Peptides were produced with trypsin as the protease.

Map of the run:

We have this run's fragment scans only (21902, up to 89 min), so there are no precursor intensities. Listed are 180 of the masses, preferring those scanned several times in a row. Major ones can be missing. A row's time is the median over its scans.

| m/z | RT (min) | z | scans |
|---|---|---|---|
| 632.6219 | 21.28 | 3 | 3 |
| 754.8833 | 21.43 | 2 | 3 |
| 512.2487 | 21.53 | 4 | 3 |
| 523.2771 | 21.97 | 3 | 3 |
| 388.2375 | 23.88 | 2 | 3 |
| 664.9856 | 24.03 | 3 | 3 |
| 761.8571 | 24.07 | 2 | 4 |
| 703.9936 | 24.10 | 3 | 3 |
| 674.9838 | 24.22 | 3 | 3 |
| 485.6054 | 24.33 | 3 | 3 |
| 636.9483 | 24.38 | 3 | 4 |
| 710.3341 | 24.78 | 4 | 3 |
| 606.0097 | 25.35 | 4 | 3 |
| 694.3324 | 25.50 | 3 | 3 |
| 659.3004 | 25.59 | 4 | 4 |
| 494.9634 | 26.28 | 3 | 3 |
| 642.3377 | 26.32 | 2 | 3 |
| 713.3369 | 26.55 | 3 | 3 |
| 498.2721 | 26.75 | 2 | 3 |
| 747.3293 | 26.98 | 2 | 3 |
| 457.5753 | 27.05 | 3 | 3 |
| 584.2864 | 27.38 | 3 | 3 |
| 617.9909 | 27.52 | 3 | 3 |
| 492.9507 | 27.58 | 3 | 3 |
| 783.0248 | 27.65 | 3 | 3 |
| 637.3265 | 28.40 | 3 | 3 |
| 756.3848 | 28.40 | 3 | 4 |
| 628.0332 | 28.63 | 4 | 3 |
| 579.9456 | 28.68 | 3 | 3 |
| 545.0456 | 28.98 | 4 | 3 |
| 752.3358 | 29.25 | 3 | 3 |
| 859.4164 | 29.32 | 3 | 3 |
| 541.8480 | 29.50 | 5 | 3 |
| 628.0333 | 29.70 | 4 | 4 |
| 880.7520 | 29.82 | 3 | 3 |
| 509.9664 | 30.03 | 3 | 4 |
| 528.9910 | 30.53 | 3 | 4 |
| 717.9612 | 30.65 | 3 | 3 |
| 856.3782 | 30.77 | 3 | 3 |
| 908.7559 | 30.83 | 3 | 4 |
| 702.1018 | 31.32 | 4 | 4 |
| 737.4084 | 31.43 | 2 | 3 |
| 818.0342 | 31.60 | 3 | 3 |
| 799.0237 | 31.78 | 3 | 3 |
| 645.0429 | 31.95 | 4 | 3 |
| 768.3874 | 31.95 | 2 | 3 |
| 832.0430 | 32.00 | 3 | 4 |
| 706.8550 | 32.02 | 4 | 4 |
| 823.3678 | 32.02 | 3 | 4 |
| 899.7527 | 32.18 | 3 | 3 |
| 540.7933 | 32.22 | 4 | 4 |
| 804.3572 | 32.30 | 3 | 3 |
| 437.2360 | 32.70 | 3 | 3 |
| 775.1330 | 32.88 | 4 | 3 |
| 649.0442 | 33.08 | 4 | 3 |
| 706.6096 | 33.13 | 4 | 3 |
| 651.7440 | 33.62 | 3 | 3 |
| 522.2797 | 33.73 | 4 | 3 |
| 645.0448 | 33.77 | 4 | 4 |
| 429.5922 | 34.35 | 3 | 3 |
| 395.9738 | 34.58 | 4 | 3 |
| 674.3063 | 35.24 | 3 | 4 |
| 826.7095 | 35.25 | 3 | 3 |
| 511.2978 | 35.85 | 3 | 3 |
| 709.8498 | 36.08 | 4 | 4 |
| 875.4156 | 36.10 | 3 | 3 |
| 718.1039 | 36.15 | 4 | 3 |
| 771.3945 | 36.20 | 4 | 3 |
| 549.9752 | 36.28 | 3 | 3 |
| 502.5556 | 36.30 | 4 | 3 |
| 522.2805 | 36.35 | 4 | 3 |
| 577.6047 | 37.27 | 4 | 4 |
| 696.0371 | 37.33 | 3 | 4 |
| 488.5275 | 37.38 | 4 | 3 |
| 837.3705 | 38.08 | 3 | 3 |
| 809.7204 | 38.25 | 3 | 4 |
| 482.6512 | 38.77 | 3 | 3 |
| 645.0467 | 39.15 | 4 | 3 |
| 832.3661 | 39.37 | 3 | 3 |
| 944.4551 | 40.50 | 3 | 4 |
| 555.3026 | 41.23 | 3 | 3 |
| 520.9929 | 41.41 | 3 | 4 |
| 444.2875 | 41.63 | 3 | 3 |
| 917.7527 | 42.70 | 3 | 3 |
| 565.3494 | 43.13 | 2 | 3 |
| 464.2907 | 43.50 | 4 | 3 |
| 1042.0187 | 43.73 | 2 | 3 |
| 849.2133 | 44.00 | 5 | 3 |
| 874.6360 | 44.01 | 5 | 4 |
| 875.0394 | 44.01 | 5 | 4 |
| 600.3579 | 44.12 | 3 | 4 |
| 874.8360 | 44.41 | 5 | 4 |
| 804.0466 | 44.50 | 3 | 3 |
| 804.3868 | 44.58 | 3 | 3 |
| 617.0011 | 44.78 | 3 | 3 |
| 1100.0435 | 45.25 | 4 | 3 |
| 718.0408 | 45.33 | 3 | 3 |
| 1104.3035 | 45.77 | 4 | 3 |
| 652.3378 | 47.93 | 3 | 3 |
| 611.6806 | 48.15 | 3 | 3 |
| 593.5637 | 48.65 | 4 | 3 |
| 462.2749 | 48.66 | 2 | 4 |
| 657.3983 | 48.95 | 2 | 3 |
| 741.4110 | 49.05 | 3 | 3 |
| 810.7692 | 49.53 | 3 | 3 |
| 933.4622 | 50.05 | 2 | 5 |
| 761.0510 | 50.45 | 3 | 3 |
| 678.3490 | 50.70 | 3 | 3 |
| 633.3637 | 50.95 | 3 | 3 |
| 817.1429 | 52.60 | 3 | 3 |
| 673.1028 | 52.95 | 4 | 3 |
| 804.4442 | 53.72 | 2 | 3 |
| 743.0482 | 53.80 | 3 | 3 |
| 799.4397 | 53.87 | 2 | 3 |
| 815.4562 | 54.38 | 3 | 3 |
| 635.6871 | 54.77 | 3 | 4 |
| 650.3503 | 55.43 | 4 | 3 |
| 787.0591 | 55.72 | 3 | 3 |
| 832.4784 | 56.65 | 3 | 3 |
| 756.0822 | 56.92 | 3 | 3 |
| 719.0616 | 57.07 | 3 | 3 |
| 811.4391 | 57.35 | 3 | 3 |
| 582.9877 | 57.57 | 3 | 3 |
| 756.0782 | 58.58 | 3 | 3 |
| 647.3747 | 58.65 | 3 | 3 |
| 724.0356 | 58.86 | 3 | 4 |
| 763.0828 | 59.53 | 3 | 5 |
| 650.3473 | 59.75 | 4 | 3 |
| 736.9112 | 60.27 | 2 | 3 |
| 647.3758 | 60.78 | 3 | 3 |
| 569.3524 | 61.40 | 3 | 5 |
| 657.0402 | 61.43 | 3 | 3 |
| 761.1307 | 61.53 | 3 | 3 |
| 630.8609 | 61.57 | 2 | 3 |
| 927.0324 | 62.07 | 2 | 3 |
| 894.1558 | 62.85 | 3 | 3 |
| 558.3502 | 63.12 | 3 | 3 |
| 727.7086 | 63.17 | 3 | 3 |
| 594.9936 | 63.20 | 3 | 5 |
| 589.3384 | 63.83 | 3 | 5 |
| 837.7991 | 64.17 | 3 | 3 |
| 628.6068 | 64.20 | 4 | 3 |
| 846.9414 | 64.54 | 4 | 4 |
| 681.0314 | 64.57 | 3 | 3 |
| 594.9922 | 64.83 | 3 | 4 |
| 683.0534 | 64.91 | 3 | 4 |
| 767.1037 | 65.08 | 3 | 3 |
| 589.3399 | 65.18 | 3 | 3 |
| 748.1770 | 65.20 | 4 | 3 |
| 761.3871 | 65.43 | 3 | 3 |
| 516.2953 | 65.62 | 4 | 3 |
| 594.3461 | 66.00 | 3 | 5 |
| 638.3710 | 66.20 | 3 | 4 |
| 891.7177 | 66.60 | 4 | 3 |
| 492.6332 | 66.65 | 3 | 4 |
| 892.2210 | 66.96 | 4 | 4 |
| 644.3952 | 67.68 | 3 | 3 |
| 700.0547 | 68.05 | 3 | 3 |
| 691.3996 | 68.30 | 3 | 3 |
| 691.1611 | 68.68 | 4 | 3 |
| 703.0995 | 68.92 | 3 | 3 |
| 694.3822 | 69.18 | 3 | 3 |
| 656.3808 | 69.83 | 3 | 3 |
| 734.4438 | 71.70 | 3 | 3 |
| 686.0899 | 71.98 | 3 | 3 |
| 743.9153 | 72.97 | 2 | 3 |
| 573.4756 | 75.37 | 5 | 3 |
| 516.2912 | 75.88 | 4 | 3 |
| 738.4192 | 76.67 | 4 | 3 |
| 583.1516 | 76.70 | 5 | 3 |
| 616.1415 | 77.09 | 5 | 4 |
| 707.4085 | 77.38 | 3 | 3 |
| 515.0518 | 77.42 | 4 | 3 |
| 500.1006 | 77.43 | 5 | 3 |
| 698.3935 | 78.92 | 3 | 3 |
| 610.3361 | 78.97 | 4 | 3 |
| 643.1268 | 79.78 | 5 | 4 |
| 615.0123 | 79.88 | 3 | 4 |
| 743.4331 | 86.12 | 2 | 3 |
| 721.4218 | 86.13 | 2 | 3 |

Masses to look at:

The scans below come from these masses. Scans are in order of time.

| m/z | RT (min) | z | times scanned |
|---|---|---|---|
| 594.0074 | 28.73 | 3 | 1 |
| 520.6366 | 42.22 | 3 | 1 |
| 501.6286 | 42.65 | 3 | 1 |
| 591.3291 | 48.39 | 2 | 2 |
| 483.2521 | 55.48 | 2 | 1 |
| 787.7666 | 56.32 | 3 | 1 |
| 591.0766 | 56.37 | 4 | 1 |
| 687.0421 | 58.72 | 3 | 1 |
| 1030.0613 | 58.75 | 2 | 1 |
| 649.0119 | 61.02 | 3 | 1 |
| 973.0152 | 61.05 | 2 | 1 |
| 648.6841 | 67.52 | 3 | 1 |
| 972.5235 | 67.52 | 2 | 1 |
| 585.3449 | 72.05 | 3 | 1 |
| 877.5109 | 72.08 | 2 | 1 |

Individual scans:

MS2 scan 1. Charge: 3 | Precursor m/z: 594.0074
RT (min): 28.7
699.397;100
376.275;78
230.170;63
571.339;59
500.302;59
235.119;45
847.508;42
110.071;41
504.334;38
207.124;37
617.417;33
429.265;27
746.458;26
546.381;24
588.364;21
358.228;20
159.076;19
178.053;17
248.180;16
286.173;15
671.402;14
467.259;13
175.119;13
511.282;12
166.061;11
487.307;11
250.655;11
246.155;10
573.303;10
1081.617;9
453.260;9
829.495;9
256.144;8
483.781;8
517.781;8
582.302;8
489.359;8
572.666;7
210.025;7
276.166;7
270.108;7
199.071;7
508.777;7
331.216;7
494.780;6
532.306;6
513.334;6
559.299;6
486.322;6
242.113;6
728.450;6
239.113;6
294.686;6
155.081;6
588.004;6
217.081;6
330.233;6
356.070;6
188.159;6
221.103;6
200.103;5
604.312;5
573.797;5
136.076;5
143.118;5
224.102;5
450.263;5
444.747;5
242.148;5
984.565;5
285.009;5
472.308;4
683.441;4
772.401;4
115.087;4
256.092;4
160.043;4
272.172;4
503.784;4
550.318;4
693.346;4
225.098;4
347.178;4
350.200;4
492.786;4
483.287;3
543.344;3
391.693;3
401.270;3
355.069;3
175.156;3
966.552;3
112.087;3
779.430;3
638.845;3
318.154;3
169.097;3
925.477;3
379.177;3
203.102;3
Peptide candidates:
1) (+229.16)-TGVPDGIM(+15.99)QFIK(+229.16) | low
Assignments:
mz,ion
230.170,cleaved tag
331.216,b1
376.275,y1
487.307,b3
489.359,y2
588.004,p-H2O³⁺
638.845,y9-NH3²⁺
1081.617,y7

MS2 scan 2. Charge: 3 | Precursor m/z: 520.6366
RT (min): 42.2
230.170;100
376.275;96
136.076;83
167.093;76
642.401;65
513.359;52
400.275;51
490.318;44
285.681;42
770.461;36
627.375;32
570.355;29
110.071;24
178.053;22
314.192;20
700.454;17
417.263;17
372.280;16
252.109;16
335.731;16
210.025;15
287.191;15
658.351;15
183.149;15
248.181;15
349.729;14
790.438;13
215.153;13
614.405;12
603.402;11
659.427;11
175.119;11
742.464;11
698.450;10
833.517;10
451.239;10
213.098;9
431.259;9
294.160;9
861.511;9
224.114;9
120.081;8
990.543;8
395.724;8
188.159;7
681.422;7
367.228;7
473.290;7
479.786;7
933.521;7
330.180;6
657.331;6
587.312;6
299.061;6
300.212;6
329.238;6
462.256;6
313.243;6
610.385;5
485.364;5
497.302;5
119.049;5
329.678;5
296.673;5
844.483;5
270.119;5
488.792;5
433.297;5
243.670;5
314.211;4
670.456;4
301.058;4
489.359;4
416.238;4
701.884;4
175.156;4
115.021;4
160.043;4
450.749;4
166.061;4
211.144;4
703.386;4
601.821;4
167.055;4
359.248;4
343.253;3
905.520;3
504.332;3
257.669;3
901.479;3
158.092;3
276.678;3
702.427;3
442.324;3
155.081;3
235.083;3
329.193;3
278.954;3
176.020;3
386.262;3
Peptide candidates:
1) (+229.16)-GILEQYGH(+57.02)K(+229.16) | high
Assignments:
mz,ion
110.071,H immonium
136.076,Y immonium
224.114,int GH(+57.02)-CO
230.170,cleaved tag
252.109,int GH(+57.02)
285.681,y2²⁺
287.191,b1
314.192,y3²⁺
359.248,y1-NH3
372.280,a2
376.275,y1
395.724,y4²⁺
400.275,b2
451.239,y5-NH3²⁺
485.364,a3
513.359,b3
570.355,y2
614.405,a4
627.375,y3
642.401,b4
742.464,a5
770.461,b5
790.438,y4
901.479,y5-NH3
933.521,b6
990.543,b7

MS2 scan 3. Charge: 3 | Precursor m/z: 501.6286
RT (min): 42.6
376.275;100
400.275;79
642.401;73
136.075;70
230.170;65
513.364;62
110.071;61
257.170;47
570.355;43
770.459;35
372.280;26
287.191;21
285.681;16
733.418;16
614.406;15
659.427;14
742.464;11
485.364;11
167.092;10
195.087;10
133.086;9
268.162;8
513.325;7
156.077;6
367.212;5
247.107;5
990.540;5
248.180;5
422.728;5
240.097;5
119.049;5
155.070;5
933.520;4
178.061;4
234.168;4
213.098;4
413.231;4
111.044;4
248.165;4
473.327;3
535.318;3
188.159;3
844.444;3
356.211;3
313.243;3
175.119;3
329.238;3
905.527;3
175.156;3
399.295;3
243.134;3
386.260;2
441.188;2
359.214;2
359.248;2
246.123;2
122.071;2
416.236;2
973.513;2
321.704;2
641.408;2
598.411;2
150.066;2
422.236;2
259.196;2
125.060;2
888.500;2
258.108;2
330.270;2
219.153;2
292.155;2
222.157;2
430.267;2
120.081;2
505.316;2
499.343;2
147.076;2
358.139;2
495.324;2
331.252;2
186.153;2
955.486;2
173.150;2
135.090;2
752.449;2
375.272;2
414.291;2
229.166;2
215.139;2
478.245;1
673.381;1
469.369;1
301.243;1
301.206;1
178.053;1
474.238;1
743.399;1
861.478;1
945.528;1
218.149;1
Compared with scan 2, the neutral mass is about 57.02 Da lighter. Shared peaks include scan 2's b1, b2, b4, b5, b6, b7 and y1. Moved by the same mass, divided by the ion's charge: scan 2's y2²⁺ to 257.170, y3 to 570.355, y3²⁺ to 285.681, y4 to 733.418, y4²⁺ to 367.212.
Peptide candidates:
1) (+229.16)-GILEQYGHK(+229.16) | very high
Assignments:
mz,ion
110.071,H immonium
136.075,Y immonium
167.092,int GH-CO
195.087,int GH
215.139,int LE-CO
230.170,cleaved tag
240.097,int EQ-H2O
243.134,int LE
257.170,y2²⁺
258.108,int EQ
259.196,a1
285.681,y3²⁺
287.191,b1
359.248,y1-NH3
367.212,y4²⁺
372.280,a2
376.275,y1
400.275,b2
422.728,y5-NH3²⁺
485.364,a3
495.324,y2-H2O
570.355,y3
614.406,a4
642.401,b4
733.418,y4
742.464,a5
752.449,b5-H2O
770.459,b5
844.444,y5-NH3
861.478,y5
905.527,a6
933.520,b6
973.513,b7-NH3
990.540,b7

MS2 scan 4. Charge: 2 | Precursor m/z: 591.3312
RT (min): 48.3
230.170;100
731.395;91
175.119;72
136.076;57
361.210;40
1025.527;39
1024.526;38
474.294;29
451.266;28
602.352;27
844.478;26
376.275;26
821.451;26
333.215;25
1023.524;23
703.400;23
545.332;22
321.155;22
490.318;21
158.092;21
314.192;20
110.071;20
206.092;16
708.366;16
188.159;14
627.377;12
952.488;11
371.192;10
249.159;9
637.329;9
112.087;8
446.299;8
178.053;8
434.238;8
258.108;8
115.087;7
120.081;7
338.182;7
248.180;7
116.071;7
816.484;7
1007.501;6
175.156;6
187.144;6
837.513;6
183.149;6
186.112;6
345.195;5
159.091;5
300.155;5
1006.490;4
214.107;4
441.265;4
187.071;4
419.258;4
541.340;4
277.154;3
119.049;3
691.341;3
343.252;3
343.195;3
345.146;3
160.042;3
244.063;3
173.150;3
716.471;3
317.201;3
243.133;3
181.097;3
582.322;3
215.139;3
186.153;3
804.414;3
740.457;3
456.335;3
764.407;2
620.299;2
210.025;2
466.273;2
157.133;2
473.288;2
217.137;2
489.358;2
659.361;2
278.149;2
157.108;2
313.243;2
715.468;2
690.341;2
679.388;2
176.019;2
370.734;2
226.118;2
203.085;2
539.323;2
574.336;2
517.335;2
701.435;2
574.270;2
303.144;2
Peptide candidates:
1) (+229.16)-MIAGELYR | very high
Assignments:
mz,ion
112.087,R-NH3 immonium
136.076,Y immonium
157.108,y1-H2O
158.092,y1-NH3
175.119,y1
187.071,int GE
215.139,int EL-CO
230.170,cleaved tag
243.133,int EL
249.159,int LY-CO
258.108,int AGE
277.154,int LY
300.155,int GEL
321.155,y2-NH3
333.215,a1
338.182,y2
361.210,b1
371.192,int IAGE
434.238,y3-NH3
446.299,a2
451.266,y3
474.294,b2
517.335,a3
545.332,b3
582.322,p-H2O²⁺
602.352,b4
620.299,y5-NH3
637.329,y5
691.341,y6-NH3
703.400,a5
708.366,y6
731.395,b5
816.484,a6
821.451,y7
844.478,b6

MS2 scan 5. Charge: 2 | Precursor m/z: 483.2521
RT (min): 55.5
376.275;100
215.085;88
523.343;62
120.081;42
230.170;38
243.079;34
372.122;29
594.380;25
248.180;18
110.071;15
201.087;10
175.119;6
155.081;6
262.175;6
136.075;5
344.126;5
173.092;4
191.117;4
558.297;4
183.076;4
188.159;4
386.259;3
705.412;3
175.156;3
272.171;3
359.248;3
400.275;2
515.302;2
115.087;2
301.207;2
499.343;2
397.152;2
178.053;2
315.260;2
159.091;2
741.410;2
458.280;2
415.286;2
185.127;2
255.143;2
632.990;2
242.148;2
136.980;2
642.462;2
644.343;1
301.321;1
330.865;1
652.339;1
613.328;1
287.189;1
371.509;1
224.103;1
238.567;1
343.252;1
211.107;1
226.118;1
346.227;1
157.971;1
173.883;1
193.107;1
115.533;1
Peptide candidates: no peptide assigned

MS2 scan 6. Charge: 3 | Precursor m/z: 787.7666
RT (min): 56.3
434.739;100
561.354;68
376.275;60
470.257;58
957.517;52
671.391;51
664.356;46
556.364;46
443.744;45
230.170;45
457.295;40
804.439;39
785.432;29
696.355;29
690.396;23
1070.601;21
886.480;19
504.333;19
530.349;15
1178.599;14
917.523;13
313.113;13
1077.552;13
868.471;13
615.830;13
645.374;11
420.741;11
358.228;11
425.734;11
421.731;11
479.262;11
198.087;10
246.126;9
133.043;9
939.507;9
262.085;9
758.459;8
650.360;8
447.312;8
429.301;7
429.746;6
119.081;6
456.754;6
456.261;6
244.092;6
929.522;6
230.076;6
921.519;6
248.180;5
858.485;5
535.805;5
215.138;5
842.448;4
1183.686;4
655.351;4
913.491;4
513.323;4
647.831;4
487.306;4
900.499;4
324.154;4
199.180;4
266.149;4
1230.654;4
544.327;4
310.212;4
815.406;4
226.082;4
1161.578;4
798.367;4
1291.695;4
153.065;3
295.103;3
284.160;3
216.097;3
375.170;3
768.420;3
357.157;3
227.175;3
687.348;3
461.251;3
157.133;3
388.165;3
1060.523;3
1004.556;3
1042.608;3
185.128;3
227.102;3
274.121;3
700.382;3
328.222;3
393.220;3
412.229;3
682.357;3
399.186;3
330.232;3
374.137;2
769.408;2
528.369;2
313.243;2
Peptide candidates:
1) (+229.16)-GAVVDNTALLTC(+57.02)LNEGQK(+229.16) | very high
Assignments:
mz,ion
133.043,C(cam) immonium
157.133,int AL-CO
185.128,int AL
198.087,int NT-H2O
199.180,int LL-CO
215.138,int LT
216.097,int NT
226.082,int NE-H2O
227.175,int LL
230.076,int DN
230.170,cleaved tag
244.092,int NE
246.126,int C(+57.02)L-CO
262.085,int TC(+57.02)
274.121,int C(+57.02)L
310.212,int LLT-H2O
328.222,int LLT
330.232,a2
357.157,int LTC(+57.02)-H2O
358.228,b2
375.170,int LTC(+57.02)
376.275,y1
388.165,int C(+57.02)LN
429.301,a3
457.295,b3
487.306,y2-NH3
504.333,y2
528.369,a4
544.327,y3-NH3
556.364,b4
561.354,y3
671.391,b5
690.396,y4
785.432,b6
804.439,y5
858.485,a7
868.471,b7-H2O
886.480,b7
900.499,y6-NH3
917.523,y6
929.522,a8
939.507,b8-H2O
957.517,b8
1042.608,a9
1060.523,y7-NH3
1070.601,b9
1077.552,y7
1161.578,y8-NH3
1178.599,y8
1183.686,b10
1291.695,y9

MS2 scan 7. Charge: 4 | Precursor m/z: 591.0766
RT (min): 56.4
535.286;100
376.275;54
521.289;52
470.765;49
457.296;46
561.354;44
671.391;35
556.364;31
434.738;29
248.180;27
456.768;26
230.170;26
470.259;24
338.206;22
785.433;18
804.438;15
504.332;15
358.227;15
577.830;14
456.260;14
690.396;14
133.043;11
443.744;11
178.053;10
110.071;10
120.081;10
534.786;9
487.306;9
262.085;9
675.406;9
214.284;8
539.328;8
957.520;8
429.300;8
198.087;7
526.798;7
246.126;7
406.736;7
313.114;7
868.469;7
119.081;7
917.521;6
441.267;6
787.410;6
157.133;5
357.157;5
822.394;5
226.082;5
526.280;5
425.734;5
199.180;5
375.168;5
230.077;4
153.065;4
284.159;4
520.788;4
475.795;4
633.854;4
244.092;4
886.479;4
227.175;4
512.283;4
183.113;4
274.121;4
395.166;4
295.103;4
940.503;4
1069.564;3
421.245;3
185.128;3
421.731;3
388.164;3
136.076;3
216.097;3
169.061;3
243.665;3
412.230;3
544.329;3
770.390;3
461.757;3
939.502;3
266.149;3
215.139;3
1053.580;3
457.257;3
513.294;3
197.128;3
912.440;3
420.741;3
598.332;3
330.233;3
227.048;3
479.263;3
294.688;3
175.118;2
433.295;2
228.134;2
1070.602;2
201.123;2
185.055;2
The same neutral mass as scan 6, in a different charge state and at about the same time. Recurring here: scan 6's b8, b9, y1, y2, y3, y4, y5 and y6.
Peptide candidates:
1) (+229.16)-GAVVDNTALLTC(+57.02)LNEGQK(+229.16) | very high
Assignments:
mz,ion
133.043,C(cam) immonium
230.170,cleaved tag
330.233,a2
357.157,int LTC(+57.02)-H2O
358.227,b2
375.168,int LTC(+57.02)
376.275,y1
388.164,int C(+57.02)LN
429.300,a3
457.296,b3
487.306,y2-NH3
504.332,y2
544.329,y3-NH3
556.364,b4
561.354,y3
671.391,b5
690.396,y4
785.433,b6
787.410,y5-NH3
804.438,y5
868.469,b7-H2O
886.479,b7
917.521,y6
939.502,b8-H2O
957.520,b8
1053.580,b9-NH3
1070.602,b9

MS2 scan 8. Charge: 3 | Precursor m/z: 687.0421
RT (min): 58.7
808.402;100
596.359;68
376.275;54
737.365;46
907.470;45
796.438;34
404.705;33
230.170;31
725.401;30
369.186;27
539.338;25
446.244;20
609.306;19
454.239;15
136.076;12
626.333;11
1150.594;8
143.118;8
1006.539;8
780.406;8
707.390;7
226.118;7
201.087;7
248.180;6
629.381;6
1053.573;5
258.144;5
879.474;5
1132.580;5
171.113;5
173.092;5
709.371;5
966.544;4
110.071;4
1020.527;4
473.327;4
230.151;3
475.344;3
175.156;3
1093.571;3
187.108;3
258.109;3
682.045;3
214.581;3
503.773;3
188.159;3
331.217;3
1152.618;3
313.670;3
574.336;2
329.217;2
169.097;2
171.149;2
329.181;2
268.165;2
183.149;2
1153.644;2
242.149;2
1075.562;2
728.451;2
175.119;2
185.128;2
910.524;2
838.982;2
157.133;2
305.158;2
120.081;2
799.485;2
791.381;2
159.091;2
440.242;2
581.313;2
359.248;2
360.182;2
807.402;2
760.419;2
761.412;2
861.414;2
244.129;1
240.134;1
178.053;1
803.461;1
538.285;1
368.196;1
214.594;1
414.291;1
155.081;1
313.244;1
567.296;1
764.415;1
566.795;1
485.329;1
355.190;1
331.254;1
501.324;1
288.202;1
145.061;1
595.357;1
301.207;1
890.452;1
Peptide candidates:
1) (+229.16)-TDYQAVVSGIAEGYK(+229.16) | very high
Assignments:
mz,ion
136.076,Y immonium
143.118,int AV-CO
145.061,int SG
157.133,int IA-CO
169.097,int VS-H2O
171.113,int AV
173.092,int AE-CO
185.128,int IA
187.108,int VS
201.087,int AE
226.118,int VSG-H2O
230.170,cleaved tag
240.134,int SGI-H2O
242.149,int GIA
244.129,int VSG
258.109,int AEG
258.144,int SGI
329.181,int SGIA
331.217,b1
359.248,y1-NH3
376.275,y1
446.244,b2
539.338,y2
581.313,a3
596.359,y3
609.306,b3
707.390,y4-H2O
709.371,a4
725.401,y4
737.365,b4
780.406,a5
791.381,b5-NH3
796.438,y5
808.402,b5
879.474,a6
907.470,b6
966.544,y7
1006.539,b7
1053.573,y8
1075.562,b8-H2O
1093.571,b8
1132.580,b9-H2O
1150.594,b9

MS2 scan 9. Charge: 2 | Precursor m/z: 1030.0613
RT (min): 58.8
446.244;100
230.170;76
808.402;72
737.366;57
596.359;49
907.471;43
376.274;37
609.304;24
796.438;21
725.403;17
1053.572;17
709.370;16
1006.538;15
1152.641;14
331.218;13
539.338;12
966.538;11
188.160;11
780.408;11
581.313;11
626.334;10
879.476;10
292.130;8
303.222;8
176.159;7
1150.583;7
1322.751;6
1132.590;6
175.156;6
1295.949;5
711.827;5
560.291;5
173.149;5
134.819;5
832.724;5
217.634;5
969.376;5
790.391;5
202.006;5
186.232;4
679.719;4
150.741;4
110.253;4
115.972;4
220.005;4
The same neutral mass as scan 8, at another charge and at about the same time. Recurring here: that scan's b9, y1, y2, y3, y4, y5, y7 and y8.
Peptide candidates:
1) (+229.16)-TDYQAVVSGIAEGYK(+229.16) | very high
Assignments:
mz,ion
230.170,cleaved tag
292.130,int YQ
303.222,a1
331.218,b1
376.274,y1
446.244,b2
539.338,y2
581.313,a3
596.359,y3
609.304,b3
709.370,a4
725.403,y4
737.366,b4
780.408,a5
790.391,b5-H2O
796.438,y5
808.402,b5
879.476,a6
907.471,b6
966.538,y7
1006.538,b7
1053.572,y8
1132.590,b9-H2O
1150.583,b9
1152.641,y9
1322.751,y11

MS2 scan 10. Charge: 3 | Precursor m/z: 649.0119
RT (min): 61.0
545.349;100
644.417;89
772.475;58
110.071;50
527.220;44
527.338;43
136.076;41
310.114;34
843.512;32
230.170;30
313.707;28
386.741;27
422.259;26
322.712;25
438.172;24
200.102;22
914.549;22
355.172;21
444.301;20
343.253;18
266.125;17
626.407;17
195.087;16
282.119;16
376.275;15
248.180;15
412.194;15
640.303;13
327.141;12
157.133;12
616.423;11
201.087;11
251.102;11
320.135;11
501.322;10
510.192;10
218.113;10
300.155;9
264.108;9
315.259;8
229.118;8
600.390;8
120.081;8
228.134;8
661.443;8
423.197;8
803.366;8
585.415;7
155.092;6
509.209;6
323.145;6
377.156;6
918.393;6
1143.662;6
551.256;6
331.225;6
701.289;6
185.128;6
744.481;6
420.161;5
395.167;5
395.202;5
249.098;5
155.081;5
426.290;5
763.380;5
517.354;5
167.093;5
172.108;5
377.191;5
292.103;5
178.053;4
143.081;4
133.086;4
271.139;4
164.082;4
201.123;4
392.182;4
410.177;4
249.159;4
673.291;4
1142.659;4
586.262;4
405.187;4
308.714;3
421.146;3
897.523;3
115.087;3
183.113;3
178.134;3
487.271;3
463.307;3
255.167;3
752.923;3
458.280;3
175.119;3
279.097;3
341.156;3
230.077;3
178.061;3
Peptide candidates:
1) (+229.16)-ITTVQAAIDYIN(+0.98)GHQA | very high
Assignments:
mz,ion
110.071,H immonium
115.087,int AA-CO
136.076,Y immonium
143.081,int AA
157.133,int AI-CO
167.093,int GH-CO
183.113,int TV-H2O
185.128,int AI
195.087,int GH
200.102,y2-H2O
201.087,y2-NH3
201.123,int TV
218.113,y2
228.134,int VQ
229.118,int ID
230.170,cleaved tag
251.102,int DY-CO
266.125,int HQ
271.139,int QAA
279.097,int DY
300.155,int AID
310.114,int N(+0.98)GH
315.259,a1
323.145,int GHQ
343.253,b1
355.172,y3
392.182,int IDY
395.167,y4-NH3
412.194,y4
423.197,int IN(+0.98)GH
426.290,b2-H2O
438.172,int N(+0.98)GHQ
444.301,b2
510.192,y5-NH3
517.354,a3
527.220,y5
527.338,b3-H2O
545.349,b3
616.423,a4
626.407,b4-H2O
640.303,y6
644.417,b4
744.481,a5
772.475,b5
803.366,y7
843.512,b6
897.523,b7-NH3
914.549,b7
918.393,y8
1142.659,b9

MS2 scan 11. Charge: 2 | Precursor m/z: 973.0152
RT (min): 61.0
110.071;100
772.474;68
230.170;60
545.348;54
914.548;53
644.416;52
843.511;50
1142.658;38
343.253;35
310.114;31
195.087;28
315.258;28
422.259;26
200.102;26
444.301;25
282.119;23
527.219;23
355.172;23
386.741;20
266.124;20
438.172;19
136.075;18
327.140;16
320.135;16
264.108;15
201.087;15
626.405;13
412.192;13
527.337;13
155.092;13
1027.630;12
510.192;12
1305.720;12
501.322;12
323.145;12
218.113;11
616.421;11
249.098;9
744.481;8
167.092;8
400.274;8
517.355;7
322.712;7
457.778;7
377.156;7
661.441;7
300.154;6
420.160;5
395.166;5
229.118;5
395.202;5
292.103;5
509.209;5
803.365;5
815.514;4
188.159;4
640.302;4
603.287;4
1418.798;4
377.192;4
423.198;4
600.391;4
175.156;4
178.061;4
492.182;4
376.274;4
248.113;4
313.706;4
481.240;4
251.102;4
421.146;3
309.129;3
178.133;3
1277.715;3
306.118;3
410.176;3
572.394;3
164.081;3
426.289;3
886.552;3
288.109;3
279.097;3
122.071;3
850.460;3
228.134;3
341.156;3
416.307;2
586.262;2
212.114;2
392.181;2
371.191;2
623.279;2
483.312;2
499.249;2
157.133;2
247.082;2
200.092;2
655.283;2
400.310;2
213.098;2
The same neutral mass as scan 10, in a different charge state and at about the same time. The peaks in common include scan 10's b7, b9, y2, y3, y4, y5, y6 and y7.
Peptide candidates:
1) (+229.16)-ITTVQAAIDYIN(+0.98)GHQA | very high
Assignments:
mz,ion
110.071,H immonium
136.075,Y immonium
167.092,int GH-CO
195.087,int GH
200.102,y2-H2O
201.087,y2-NH3
218.113,y2
228.134,int VQ
229.118,int ID
230.170,cleaved tag
251.102,int DY-CO
266.124,int HQ
279.097,int DY
300.154,int AID
310.114,int N(+0.98)GH
315.258,a1
323.145,int GHQ
343.253,b1
355.172,y3
371.191,int AAID
392.181,int IDY
395.166,y4-NH3
412.192,y4
416.307,a2
423.198,int IN(+0.98)GH
426.289,b2-H2O
438.172,int N(+0.98)GHQ
444.301,b2
510.192,y5-NH3
517.355,a3
527.219,y5
527.337,b3-H2O
545.348,b3
616.421,a4
623.279,y6-NH3
626.405,b4-H2O
640.302,y6
644.416,b4
744.481,a5
772.474,b5
803.365,y7
815.514,a6
843.511,b6
886.552,a7
914.548,b7
1027.630,b8
1142.658,b9
1305.720,b10
1418.798,b11

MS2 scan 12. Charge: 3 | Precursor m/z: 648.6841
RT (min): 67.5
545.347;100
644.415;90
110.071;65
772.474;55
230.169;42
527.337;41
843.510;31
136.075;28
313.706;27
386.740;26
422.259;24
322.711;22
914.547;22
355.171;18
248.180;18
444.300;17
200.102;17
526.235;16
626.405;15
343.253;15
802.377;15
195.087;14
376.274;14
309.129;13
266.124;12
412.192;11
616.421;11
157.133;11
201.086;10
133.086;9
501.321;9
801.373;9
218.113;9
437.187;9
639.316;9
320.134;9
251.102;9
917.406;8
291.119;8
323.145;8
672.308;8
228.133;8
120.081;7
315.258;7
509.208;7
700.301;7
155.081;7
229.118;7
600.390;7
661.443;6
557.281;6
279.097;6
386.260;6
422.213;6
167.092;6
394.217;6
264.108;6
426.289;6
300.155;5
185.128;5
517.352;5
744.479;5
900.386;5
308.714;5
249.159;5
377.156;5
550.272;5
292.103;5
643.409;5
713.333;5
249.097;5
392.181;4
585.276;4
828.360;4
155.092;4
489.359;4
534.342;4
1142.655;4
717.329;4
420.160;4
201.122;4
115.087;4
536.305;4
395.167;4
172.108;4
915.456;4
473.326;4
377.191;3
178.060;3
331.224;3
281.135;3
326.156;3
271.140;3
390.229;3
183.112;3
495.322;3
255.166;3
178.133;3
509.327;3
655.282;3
Compared with scan 10, this peptide measures about 0.98 Da lighter. Shared peaks include scan 10's b4, b5, b6, b7, b9, y2, y3 and y4. Shifted by that mass: scan 10's y5 to 526.235, y6 to 639.316, y7 to 802.377, y8 to 917.406.
Peptide candidates:
1) (+229.16)-ITTVQAAIDYINGHQA | very high
Assignments:
mz,ion
110.071,H immonium
136.075,Y immonium
157.133,int AI-CO
167.092,int GH-CO
183.112,int TV-H2O
185.128,int AI
195.087,int GH
200.102,y2-H2O
201.086,y2-NH3
201.122,int TV
218.113,y2
228.133,int VQ
229.118,int ID
230.169,cleaved tag
251.102,int DY-CO
266.124,int HQ
271.140,int QAA
279.097,int DY
300.155,int AID
309.129,int NGH
315.258,a1
323.145,int GHQ
343.253,b1
355.171,y3
392.181,int IDY
395.167,y4-NH3
412.192,y4
422.213,int INGH
426.289,b2-H2O
437.187,int NGHQ
444.300,b2
509.208,y5-NH3
517.352,a3
526.235,y5
527.337,b3-H2O
545.347,b3
616.421,a4
626.405,b4-H2O
639.316,y6
644.415,b4
744.479,a5
772.474,b5
802.377,y7
843.510,b6
900.386,y8-NH3
914.547,b7
917.406,y8
1142.655,b9

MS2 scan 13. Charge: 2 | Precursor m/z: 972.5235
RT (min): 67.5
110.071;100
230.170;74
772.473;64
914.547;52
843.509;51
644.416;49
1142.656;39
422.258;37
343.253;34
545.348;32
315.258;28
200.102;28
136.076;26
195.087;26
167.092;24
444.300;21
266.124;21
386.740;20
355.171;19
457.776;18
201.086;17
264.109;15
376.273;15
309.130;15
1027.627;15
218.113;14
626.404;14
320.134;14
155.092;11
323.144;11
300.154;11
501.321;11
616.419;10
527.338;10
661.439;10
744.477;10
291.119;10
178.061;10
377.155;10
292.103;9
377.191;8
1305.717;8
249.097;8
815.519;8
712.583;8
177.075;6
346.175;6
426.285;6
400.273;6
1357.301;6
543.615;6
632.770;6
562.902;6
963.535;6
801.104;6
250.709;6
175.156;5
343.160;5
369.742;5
Same neutral mass as scan 12, in a different charge state and at about the same time. Shared peaks include that scan's b3, b4, b5, b6, b7, b9, y2 and y3.
Peptide candidates:
1) (+229.16)-ITTVQAAIDYINGHQA | very high
Assignments:
mz,ion
110.071,H immonium
136.076,Y immonium
167.092,int GH-CO
195.087,int GH
200.102,y2-H2O
201.086,y2-NH3
218.113,y2
230.170,cleaved tag
266.124,int HQ
300.154,int AID
309.130,int NGH
315.258,a1
323.144,int GHQ
343.253,b1
355.171,y3
426.285,b2-H2O
444.300,b2
527.338,b3-H2O
545.348,b3
616.419,a4
626.404,b4-H2O
644.416,b4
744.477,a5
772.473,b5
815.519,a6
843.509,b6
914.547,b7
1027.627,b8
1142.656,b9
1305.717,b10

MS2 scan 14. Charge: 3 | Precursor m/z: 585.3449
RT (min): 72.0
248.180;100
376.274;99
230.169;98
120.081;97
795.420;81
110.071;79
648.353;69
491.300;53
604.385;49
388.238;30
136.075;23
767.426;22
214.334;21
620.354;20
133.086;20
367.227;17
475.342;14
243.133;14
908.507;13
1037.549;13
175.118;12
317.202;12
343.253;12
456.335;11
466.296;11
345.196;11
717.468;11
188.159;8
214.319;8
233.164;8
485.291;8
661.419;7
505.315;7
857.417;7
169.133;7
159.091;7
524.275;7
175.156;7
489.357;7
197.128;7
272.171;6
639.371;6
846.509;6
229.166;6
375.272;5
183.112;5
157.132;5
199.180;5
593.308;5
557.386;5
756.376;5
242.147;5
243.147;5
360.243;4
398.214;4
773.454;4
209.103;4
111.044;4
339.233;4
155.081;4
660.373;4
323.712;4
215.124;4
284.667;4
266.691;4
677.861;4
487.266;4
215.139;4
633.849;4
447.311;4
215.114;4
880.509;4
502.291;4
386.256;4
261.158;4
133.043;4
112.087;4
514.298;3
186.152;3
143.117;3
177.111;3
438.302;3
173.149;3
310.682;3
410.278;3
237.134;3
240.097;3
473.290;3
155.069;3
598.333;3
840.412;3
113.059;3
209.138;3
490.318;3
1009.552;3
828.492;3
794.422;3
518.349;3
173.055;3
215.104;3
Peptide candidates:
1) (+229.16)-SAPYFLEILDK(+229.16) | very high
Assignments:
mz,ion
120.081,F immonium
136.075,Y immonium
215.139,int LE-CO
230.169,cleaved tag
233.164,int FL-CO
243.133,int LE
261.158,int FL
317.202,b1
360.243,a2
376.274,y1
388.238,b2
473.290,y2-H2O
485.291,b3
491.300,y2
604.385,y3
620.354,a4
648.353,b4
717.468,y4
767.426,a5
795.420,b5
846.509,y5
880.509,a6
908.507,b6
1009.552,a7
1037.549,b7

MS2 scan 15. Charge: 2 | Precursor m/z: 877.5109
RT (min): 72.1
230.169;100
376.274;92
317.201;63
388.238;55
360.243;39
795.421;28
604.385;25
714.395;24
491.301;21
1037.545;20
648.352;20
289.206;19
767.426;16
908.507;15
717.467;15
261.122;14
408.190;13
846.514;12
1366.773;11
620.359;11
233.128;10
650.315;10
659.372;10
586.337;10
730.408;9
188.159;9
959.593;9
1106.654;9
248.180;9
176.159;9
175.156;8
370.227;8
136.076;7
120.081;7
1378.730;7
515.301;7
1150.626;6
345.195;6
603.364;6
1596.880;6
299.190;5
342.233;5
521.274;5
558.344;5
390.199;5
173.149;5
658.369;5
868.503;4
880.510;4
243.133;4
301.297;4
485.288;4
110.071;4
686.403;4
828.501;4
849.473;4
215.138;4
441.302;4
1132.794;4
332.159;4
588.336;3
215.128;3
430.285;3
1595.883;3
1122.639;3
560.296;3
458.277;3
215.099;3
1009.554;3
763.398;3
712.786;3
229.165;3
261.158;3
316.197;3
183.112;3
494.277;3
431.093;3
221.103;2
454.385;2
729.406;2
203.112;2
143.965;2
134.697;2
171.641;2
Same neutral mass as scan 14, in a different charge state and at about the same time. Shared peaks include that scan's b5, b6, b7, y1, y2, y3, y4 and y5.
Peptide candidates:
1) (+229.16)-SAPYFLEILDK(+229.16) | very high
Assignments:
mz,ion
120.081,F immonium
136.076,Y immonium
215.138,int LE-CO
230.169,cleaved tag
233.128,int PY-CO
243.133,int LE
261.122,int PY
261.158,int FL
289.206,a1
317.201,b1
332.159,int APY
360.243,a2
370.227,b2-H2O
376.274,y1
388.238,b2
390.199,int FLE
408.190,int PYF
485.288,b3
491.301,y2
521.274,int PYFL
604.385,y3
620.359,a4
648.352,b4
650.315,int PYFLE
717.467,y4
763.398,int PYFLEI
767.426,a5
795.421,b5
828.501,y5-H2O
846.514,y5
868.503,p-H2O²⁺
880.510,a6
908.507,b6
959.593,y6
1009.554,a7
1037.545,b7
1106.654,y7
1122.639,a8
1150.626,b8
1366.773,y9
1378.730,b10

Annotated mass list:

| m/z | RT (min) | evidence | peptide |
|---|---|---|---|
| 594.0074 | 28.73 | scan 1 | (+229.16)-TGVPDGIM(+15.99)QFIK(+229.16) (only a guess) |
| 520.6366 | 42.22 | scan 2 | (+229.16)-GILEQYGH(+57.02)K(+229.16) |
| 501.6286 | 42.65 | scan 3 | (+229.16)-GILEQYGHK(+229.16) |
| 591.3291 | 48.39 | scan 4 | (+229.16)-MIAGELYR |
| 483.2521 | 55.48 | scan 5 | unknown |
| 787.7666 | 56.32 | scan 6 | (+229.16)-GAVVDNTALLTC(+57.02)LNEGQK(+229.16) |
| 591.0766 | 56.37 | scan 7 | (+229.16)-GAVVDNTALLTC(+57.02)LNEGQK(+229.16) |
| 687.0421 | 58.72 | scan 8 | (+229.16)-TDYQAVVSGIAEGYK(+229.16) |
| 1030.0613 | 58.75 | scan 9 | (+229.16)-TDYQAVVSGIAEGYK(+229.16) |
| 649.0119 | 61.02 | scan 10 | (+229.16)-ITTVQAAIDYIN(+0.98)GHQA |
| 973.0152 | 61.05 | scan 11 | (+229.16)-ITTVQAAIDYIN(+0.98)GHQA |
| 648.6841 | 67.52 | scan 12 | (+229.16)-ITTVQAAIDYINGHQA |
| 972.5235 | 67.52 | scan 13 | (+229.16)-ITTVQAAIDYINGHQA |
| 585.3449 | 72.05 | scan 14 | (+229.16)-SAPYFLEILDK(+229.16) |
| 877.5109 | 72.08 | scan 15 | (+229.16)-SAPYFLEILDK(+229.16) |